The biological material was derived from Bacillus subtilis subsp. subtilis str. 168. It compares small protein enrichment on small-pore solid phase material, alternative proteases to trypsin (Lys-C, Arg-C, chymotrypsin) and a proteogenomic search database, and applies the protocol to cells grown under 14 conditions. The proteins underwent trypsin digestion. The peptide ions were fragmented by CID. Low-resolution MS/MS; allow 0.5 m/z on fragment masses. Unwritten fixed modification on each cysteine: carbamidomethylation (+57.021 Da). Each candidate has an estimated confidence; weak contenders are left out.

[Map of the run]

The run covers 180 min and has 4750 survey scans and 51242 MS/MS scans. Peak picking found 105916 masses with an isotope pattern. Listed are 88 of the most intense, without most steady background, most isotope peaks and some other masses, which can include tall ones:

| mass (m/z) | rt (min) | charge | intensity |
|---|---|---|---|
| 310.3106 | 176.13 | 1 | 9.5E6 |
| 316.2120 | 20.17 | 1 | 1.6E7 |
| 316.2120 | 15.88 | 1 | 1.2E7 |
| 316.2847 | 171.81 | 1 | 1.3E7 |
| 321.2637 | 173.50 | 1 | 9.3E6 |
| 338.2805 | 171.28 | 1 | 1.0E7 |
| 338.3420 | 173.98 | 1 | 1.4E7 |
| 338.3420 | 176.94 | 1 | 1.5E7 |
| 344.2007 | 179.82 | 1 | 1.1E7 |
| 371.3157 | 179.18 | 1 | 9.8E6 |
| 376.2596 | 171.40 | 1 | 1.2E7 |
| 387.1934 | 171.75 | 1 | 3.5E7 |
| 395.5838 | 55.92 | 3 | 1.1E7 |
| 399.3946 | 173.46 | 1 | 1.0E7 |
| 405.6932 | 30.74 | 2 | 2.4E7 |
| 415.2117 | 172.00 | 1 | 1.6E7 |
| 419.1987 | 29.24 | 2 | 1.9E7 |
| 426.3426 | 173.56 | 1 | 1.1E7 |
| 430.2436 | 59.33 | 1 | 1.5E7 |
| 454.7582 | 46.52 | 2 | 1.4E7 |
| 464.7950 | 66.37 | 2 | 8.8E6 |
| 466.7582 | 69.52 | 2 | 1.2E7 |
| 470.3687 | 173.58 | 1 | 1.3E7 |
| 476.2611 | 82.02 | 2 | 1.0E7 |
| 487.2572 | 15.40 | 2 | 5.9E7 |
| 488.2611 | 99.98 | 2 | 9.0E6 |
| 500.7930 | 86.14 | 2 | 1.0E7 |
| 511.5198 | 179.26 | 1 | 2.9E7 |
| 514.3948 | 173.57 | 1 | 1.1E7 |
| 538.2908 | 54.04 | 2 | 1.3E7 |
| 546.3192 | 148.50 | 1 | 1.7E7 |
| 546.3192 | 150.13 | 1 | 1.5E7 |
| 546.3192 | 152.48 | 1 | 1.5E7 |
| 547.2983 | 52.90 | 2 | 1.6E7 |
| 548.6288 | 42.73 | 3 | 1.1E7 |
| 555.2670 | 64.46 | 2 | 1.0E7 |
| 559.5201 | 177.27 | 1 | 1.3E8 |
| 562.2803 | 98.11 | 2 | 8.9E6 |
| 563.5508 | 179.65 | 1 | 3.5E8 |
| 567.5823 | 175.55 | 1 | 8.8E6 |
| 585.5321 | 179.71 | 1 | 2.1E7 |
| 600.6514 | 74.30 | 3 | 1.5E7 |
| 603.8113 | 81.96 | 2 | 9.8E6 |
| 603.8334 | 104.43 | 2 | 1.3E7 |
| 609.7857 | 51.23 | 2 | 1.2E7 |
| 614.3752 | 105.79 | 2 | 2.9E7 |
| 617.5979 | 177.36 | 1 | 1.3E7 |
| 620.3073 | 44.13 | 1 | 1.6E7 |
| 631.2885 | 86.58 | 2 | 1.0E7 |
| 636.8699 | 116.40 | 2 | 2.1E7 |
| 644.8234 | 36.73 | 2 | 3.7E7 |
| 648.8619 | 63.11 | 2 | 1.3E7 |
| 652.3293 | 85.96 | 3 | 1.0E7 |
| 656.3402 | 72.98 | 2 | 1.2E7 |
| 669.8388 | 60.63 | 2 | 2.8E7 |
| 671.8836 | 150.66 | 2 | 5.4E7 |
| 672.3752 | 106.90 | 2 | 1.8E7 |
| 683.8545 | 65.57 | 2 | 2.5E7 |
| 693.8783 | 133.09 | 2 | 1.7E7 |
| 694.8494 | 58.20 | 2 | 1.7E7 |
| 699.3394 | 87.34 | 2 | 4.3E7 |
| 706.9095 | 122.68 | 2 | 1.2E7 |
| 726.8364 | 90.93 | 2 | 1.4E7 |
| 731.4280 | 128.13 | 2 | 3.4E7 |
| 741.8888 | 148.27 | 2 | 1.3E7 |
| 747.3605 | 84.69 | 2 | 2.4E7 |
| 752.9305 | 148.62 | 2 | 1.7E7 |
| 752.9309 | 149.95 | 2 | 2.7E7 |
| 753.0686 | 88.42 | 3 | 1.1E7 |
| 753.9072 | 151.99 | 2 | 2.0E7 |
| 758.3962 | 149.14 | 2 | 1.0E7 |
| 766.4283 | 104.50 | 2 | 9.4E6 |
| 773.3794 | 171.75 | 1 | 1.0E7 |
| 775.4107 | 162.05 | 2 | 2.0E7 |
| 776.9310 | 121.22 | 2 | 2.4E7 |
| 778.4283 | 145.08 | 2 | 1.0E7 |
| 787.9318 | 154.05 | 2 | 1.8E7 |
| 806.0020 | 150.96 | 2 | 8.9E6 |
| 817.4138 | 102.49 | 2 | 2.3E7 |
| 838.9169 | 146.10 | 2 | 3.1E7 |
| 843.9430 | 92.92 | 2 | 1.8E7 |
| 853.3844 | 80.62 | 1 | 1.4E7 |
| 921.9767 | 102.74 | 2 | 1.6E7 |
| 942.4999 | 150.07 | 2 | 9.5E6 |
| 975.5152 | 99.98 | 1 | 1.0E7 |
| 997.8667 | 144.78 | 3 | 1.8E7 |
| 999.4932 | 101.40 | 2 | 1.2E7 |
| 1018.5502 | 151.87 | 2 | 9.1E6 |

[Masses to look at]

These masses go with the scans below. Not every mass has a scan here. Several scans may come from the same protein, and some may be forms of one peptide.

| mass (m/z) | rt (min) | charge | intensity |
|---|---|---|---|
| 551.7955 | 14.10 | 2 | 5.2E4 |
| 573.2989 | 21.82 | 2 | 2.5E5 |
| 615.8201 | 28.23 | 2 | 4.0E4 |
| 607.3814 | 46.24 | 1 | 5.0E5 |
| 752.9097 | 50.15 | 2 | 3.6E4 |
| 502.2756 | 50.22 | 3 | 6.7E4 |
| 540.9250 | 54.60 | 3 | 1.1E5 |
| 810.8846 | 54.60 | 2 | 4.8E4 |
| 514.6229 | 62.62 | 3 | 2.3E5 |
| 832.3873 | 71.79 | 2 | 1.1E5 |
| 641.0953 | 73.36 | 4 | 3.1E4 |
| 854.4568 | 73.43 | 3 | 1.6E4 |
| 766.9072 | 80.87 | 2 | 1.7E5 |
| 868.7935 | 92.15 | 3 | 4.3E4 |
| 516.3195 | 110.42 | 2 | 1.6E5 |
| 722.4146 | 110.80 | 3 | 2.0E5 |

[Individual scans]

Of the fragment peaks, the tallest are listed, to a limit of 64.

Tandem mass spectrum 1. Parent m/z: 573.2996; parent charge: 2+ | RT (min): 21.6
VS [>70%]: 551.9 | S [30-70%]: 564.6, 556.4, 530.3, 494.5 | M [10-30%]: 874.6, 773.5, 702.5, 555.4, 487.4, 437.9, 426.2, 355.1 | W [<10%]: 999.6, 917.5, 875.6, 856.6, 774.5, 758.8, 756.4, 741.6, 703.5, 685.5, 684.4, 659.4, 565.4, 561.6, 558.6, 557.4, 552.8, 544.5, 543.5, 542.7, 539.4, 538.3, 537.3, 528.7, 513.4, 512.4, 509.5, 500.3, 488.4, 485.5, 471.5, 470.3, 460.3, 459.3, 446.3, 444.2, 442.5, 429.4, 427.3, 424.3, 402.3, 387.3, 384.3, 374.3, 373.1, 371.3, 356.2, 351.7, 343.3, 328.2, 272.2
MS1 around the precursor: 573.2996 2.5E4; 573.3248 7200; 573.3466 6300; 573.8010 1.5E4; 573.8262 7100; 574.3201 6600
Best match: [+43.0058]-DITAQSPRSK (highly likely)
Source protein: Divalent metal cation transporter MntH (mntH, P96593)
Labelled peaks:
- 272.2: b2
- 355.1: b3-H2O
- 373.1: b3
- 374.3: b3 13C
- 426.2: b4-H2O
- 427.3: b4-H2O 13C
- 437.9: y8 2+
- 444.2: b4
- 470.3: y4-NH3
- 487.4: y4
- 488.4: y4 13C
- 494.5: y9 2+
- 555.4: b5-NH3
- 556.4: y5-H2O
- 564.6: precursor-H2O 2+
- 659.4: b6
- 684.4: y6-H2O
- 702.5: y6
- 703.5: y6 13C
- 773.5: y7
- 774.5: y7 13C
- 856.6: y8-H2O
- 874.6: y8
- 875.6: y8 13C
- 999.6: b9

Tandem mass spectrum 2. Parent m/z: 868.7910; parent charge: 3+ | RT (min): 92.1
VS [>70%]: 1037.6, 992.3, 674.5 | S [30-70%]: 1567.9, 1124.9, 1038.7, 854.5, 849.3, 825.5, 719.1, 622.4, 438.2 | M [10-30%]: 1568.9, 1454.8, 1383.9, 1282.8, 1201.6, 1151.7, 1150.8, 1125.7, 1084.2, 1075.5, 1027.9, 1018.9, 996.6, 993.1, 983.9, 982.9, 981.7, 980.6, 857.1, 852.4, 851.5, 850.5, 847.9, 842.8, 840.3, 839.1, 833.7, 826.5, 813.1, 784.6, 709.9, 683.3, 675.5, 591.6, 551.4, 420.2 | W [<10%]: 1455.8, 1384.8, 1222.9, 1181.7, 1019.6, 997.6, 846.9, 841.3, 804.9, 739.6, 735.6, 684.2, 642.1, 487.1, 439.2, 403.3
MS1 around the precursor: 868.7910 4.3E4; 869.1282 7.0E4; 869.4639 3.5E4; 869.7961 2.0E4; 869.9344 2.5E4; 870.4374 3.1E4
Best match: [+43.0058]-QAILNREQQGTTAIGMNIAIPHGK (highly likely)
Source protein: PTS system mannose-specific EIIBCA component (manP, O31645)
Labelled peaks:
- 420.2: y4-H2O
- 438.2: y4
- 439.2: y4 13C
- 551.4: y5
- 591.6: b10 2+
- 622.4: y6
- 642.1: b11 2+
- 719.1: b13-H2O 2+
- 735.6: y7
- 739.6: b6
- 784.6: b14 2+
- 813.1: b15 2+
- 849.3: y8
- 851.5: b7-NH3
- 980.6: y9
- 981.7: y9 13C
- 992.3: b18 2+
- 996.6: b8
- 997.6: b8 13C
- 1019.6: y10-H2O
- 1027.9: b19 2+
- 1037.6: y10
- 1038.7: y10 13C
- 1084.2: b20 2+
- 1124.9: b9 or y21 2+
- 1150.8: y11
- 1151.7: y11 13C
- 1181.7: b10 or y22 2+
- 1201.6: b22 2+
- 1282.8: b11
- 1383.9: b12
- 1384.8: b12 13C
- 1454.8: b13
- 1455.8: b13 13C
- 1567.9: b14
- 1568.9: b14 13C

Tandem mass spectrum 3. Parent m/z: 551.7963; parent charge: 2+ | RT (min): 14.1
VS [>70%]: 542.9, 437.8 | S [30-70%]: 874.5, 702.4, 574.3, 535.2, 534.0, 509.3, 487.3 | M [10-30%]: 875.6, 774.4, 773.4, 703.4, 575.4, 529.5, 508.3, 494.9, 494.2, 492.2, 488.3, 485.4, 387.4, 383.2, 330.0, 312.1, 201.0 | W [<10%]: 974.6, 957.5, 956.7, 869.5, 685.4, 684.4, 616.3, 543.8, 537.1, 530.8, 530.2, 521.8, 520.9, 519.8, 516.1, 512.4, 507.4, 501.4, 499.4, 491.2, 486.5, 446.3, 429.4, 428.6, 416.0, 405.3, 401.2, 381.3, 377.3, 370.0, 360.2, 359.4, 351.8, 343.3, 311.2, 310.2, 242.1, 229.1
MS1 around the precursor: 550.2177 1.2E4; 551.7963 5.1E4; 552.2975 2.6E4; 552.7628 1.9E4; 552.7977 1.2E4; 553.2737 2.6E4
Against scan 1, the neutral mass is about 43.01 Da lighter. Shared peaks include scan 1's y4, y6, y7, y8 and y8 2+. Shifted by that mass: that scan's b2 to 229.1, b3 to 330.0, b4 to 401.2, b6 to 616.3.
Best match: DITAQSPRSK (almost certain)
Source protein: Divalent metal cation transporter MntH (mntH, P96593)
Labelled peaks:
- 201.0: a2
- 229.1: b2
- 312.1: b3-H2O
- 330.0: b3
- 351.8: y6 2+
- 383.2: b4-H2O
- 387.4: y7 2+
- 401.2: b4
- 437.8: y8 2+
- 485.4: y9-H2O 2+
- 487.3: y4
- 488.3: y4 13C
- 542.9: precursor-H2O 2+
- 574.3: y5
- 575.4: y5 13C
- 616.3: b6
- 684.4: y6-H2O
- 702.4: y6
- 703.4: y6 13C
- 773.4: y7
- 774.4: y7 13C
- 869.5: b8
- 874.5: y8
- 875.6: y8 13C

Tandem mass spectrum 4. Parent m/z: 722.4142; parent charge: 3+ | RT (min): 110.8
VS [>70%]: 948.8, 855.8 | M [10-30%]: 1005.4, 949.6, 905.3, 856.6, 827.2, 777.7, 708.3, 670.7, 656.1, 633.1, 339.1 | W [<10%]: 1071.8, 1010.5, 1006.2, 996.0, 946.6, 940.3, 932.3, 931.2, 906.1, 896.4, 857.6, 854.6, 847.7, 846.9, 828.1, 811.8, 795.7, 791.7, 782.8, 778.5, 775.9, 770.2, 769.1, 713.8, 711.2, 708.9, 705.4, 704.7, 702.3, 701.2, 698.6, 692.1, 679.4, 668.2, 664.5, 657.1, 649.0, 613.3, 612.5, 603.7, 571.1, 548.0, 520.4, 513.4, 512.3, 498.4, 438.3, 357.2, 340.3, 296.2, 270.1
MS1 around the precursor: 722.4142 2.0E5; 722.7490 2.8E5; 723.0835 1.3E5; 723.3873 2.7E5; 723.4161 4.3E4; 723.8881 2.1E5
Best match: [+43.0058]-LLSVGVQDGIRKPEELIQK (highly likely)
Source protein: PTS system mannose-specific EIIBCA component (manP, O31645)
Labelled peaks:
- 270.1: b2
- 339.1: b3-H2O
- 357.2: b3
- 633.1: y17 3+
- 656.1: y11 2+
- 670.7: y18 3+
- 713.8: y12 2+
- 777.7: y13 2+
- 827.2: y14 2+
- 855.8: y15 2+
- 905.3: y16 2+
- 948.8: y17 2+
- 1005.4: y18 2+

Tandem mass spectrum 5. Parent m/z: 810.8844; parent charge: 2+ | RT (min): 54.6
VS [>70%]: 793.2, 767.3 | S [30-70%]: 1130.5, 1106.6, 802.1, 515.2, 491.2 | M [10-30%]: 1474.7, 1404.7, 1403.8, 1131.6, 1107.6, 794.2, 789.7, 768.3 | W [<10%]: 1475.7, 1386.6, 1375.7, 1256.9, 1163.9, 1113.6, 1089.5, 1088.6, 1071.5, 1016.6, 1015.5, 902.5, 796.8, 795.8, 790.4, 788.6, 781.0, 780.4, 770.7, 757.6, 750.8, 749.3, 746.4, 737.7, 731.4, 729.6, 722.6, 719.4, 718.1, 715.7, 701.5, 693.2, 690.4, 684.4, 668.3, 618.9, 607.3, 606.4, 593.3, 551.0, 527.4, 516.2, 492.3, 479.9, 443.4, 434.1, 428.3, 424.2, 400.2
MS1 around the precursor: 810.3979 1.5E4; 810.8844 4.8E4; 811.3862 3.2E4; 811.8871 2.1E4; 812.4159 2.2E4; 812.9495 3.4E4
Best match: RSGVDWNSLDGSEAK (almost certain)
Source protein: PTS system mannose-specific EIIBCA component (manP, O31645)
Labelled peaks:
- 491.2: y5
- 492.3: y5 13C
- 515.2: b5
- 516.2: b5 13C
- 606.4: y6
- 607.3: y6 13C
- 684.4: b6-NH3
- 719.4: y7
- 802.1: precursor-H2O 2+
- 902.5: b8
- 1015.5: b9
- 1016.6: b9 13C
- 1088.6: y10-H2O
- 1106.6: y10
- 1107.6: y10 13C
- 1113.6: b10-NH3
- 1130.5: b10
- 1131.6: b10 13C
- 1386.6: b13-NH3
- 1403.8: b13
- 1404.7: b13 13C
- 1474.7: b14
- 1475.7: b14 13C

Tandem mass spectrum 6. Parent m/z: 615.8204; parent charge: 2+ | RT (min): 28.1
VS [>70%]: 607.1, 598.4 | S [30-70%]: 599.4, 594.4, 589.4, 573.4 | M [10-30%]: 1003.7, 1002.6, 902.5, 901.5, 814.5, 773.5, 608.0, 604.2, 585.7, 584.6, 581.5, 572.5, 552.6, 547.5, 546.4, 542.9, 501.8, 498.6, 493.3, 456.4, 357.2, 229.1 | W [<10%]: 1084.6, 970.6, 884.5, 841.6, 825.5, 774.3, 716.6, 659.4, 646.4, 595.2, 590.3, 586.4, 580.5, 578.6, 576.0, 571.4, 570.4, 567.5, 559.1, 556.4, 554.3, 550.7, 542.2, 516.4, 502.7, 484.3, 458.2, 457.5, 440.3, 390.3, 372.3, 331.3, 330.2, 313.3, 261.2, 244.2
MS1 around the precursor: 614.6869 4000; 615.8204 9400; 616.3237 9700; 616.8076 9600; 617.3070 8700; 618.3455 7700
Best match: VETQGGIGVENK (almost certain)
Source protein: PTS system mannose-specific EIIBCA component (manP, O31645)
Labelled peaks:
- 229.1: b2
- 244.2: y2-NH3
- 261.2: y2
- 330.2: b3
- 372.3: y3-H2O
- 390.3: y3
- 440.3: b4-H2O
- 501.8: y10 2+
- 546.4: y5
- 554.3: b6-H2O
- 572.5: b6
- 607.1: precursor-H2O 2+
- 659.4: y6
- 716.6: y7
- 773.5: y8
- 774.3: y8 13C
- 841.6: b9
- 884.5: y9-NH3
- 901.5: y9
- 902.5: y9 13C
- 970.6: b10
- 1002.6: y10
- 1003.7: y10 13C
- 1084.6: b11

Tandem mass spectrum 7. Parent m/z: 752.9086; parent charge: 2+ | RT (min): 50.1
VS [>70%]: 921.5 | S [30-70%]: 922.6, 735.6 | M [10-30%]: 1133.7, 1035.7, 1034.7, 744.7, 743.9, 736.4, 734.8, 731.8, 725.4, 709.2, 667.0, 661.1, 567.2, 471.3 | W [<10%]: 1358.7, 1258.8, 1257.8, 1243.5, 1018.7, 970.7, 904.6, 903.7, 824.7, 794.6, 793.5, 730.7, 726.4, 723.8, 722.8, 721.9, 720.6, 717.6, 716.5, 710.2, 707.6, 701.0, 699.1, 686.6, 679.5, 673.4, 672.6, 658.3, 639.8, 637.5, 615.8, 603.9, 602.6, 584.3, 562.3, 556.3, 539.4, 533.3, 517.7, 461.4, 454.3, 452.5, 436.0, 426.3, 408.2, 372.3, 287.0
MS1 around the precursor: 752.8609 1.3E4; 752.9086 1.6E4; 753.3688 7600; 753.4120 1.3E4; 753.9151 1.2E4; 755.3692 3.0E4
Best match: ALNGDIPVYRSATK (almost certain)
Source protein: PTS system mannose-specific EIIBCA component (manP, O31645)
Labelled peaks:
- 454.3: b5-NH3
- 461.4: y8 2+
- 471.3: b5
- 556.3: a6
- 562.3: y5
- 567.2: b6-NH3
- 584.3: b6
- 661.1: y12 2+
- 717.6: y13 2+
- 725.4: y6
- 743.9: precursor-H2O 2+
- 921.5: y8
- 922.6: y8 13C
- 1034.7: y9
- 1035.7: y9 13C
- 1257.8: b12
- 1258.8: b12 13C
- 1358.7: b13

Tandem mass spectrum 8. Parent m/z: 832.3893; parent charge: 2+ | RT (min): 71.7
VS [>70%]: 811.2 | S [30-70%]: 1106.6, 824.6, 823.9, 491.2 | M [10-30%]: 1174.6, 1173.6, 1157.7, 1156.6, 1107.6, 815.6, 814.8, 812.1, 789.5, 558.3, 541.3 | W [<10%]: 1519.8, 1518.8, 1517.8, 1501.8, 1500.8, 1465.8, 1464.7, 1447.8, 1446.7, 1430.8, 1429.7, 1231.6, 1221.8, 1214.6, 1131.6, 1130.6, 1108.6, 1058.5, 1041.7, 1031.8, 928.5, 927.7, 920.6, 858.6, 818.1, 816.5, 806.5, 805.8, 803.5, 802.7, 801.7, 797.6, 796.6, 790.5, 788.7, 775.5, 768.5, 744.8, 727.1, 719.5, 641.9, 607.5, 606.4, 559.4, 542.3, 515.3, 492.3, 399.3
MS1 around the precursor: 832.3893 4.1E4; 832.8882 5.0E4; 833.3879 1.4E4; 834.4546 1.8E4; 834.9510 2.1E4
Relative to scan 5, this peptide measures about 43.01 Da heavier. Recurring here: that scan's y5, y6, y7 and y10. Moved by the same mass: that scan's b5 to 558.3, b9 to 1058.5, b10 to 1173.6, b13 to 1446.7, b14 to 1517.8.
Best match: [+43.0058]-RSGVDWNSLDGSEAK (highly likely)
Source protein: PTS system mannose-specific EIIBCA component (manP, O31645)
Labelled peaks:
- 491.2: y5
- 492.3: y5 13C
- 541.3: b5-NH3
- 542.3: b5-NH3 13C
- 558.3: b5
- 559.4: b5 13C
- 606.4: y6
- 607.5: y6 13C
- 719.5: y7
- 806.5: y8
- 823.9: precursor-H2O 2+
- 858.6: b7
- 920.6: y9
- 928.5: b8-NH3
- 1058.5: b9
- 1106.6: y10
- 1107.6: y10 13C
- 1156.6: b10-NH3
- 1157.7: b10-NH3 13C
- 1173.6: b10
- 1174.6: b10 13C
- 1429.7: b13-NH3
- 1430.8: b13-NH3 13C
- 1446.7: b13
- 1447.8: b13 13C
- 1464.7: y14
- 1465.8: y14 13C
- 1500.8: b14-NH3
- 1501.8: b14-NH3 13C
- 1517.8: b14
- 1518.8: b14 13C

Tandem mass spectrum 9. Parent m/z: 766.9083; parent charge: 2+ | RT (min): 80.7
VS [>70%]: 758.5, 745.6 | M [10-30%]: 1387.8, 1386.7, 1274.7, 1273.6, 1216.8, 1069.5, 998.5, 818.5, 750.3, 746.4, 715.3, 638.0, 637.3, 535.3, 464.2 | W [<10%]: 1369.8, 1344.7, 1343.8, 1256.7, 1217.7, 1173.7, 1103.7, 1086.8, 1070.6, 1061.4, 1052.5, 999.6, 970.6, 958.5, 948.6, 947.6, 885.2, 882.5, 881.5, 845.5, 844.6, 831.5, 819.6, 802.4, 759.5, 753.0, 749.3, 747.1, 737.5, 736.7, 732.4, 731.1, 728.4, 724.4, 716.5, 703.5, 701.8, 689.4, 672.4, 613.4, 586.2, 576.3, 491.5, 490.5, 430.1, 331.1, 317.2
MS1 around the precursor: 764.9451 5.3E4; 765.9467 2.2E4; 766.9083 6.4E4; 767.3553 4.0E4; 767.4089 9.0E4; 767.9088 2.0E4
Best match: [+43.0058]-SEAVREPSVAFGIK (highly likely)
Source protein: PTS system mannose-specific EIIBCA component (manP, O31645)
Labelled peaks:
- 317.2: y3
- 331.1: b3
- 430.1: b4
- 464.2: y4
- 535.3: y5
- 586.2: b5
- 637.3: y12 2+ or b12 2+
- 703.5: y7-H2O
- 715.3: b6
- 716.5: b6 13C
- 818.5: y8
- 819.6: y8 13C
- 881.5: b8-H2O
- 947.6: y9
- 948.6: y9 13C
- 998.5: b9
- 999.6: b9 13C
- 1052.5: b10-NH3
- 1069.5: b10
- 1070.6: b10 13C
- 1103.7: y10
- 1216.8: b11
- 1217.7: b11 13C
- 1273.6: b12
- 1274.7: b12 13C
- 1369.8: b13-NH3
- 1386.7: b13
- 1387.8: b13 13C

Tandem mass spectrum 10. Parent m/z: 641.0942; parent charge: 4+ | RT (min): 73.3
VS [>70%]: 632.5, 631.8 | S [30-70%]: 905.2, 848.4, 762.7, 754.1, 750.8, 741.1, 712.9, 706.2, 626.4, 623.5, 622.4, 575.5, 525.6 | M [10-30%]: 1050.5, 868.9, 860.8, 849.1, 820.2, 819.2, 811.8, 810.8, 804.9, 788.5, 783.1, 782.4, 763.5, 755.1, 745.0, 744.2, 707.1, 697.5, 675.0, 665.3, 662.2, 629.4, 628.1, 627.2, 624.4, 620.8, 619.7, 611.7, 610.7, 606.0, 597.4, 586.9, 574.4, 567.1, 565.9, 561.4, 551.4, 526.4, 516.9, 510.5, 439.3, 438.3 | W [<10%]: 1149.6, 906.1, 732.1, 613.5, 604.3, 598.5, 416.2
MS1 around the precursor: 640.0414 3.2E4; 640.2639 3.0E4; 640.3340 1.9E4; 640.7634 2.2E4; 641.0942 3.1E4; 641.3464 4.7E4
Relative to scan 2, this peptide measures about 43.00 Da lighter. Recurring here: scan 2's y4, y5 and y6. Moved by the same mass, divided by the ion's charge: scan 2's b14 2+ to 762.7.
Best match: QAILNREQQGTTAIGMNIAIPHGK (almost certain)
Source protein: PTS system mannose-specific EIIBCA component (manP, O31645)
Labelled peaks:
- 438.3: y4
- 439.3: y4 13C
- 551.4: y5
- 622.4: y6
- 623.5: y6 13C
- 662.2: y13 2+ or b12-H2O 2+
- 706.2: b13 2+
- 741.1: y15 2+
- 750.8: y21 3+
- 754.1: b14-H2O 2+
- 762.7: b14 2+
- 804.9: y16 2+
- 868.9: y17 2+
- 905.2: b17-H2O 2+

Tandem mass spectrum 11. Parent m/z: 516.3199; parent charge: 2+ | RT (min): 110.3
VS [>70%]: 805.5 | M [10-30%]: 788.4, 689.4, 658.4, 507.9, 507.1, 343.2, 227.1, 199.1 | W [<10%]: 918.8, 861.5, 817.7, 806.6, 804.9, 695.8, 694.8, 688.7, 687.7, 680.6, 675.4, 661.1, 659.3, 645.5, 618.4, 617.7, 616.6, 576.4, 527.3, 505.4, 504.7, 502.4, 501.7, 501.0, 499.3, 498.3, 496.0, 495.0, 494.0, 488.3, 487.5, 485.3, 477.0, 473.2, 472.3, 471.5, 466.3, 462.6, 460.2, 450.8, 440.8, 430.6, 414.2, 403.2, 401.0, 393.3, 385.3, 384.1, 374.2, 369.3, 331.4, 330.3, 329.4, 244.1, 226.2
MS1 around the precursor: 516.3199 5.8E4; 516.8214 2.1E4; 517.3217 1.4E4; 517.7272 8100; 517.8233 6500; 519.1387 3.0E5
Best match: LIFMIAVPK (almost certain)
Source protein: PTS system mannose-specific EIIBCA component (manP, O31645)
Labelled peaks:
- 199.1: a2
- 227.1: b2 or y2-NH3
- 244.1: y2
- 343.2: y3
- 374.2: b3
- 403.2: y7 2+
- 414.2: y4
- 505.4: b4
- 507.1: precursor-H2O 2+
- 527.3: y5
- 618.4: b5
- 658.4: y6
- 659.3: y6 13C
- 689.4: b6
- 788.4: b7
- 805.5: y7
- 806.6: y7 13C

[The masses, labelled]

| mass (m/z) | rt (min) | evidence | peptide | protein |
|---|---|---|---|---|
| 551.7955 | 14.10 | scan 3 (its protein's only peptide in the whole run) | DITAQSPRSK | mntH (rests on one peptide) |
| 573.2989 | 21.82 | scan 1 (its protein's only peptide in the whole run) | [+43.0058]-DITAQSPRSK | mntH (rests on one peptide) |
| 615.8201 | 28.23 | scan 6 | VETQGGIGVENK | manP |
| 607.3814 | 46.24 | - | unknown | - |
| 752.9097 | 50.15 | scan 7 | ALNGDIPVYRSATK | manP |
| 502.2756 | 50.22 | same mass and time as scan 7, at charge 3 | ALNGDIPVYRSATK | manP |
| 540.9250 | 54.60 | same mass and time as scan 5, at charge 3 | RSGVDWNSLDGSEAK | manP |
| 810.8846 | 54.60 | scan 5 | RSGVDWNSLDGSEAK | manP |
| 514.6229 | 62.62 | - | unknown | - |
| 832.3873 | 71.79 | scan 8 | [+43.0058]-RSGVDWNSLDGSEAK | manP |
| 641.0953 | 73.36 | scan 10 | QAILNREQQGTTAIGMNIAIPHGK | manP |
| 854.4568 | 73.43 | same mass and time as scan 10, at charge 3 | QAILNREQQGTTAIGMNIAIPHGK | manP |
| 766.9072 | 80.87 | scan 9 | [+43.0058]-SEAVREPSVAFGIK | manP |
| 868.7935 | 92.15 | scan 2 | [+43.0058]-QAILNREQQGTTAIGMNIAIPHGK | manP |
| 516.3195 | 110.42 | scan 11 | LIFMIAVPK | manP |
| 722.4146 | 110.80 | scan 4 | [+43.0058]-LLSVGVQDGIRKPEELIQK | manP |

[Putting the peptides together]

- Scans 2, 4, 5, 6, 7, 8, 9, 10 and 11: 7 peptides of PTS system mannose-specific EIIBCA component (manP, O31645). These scans cover residues 36-47, 77-109 and 545-606 of its 650 residues.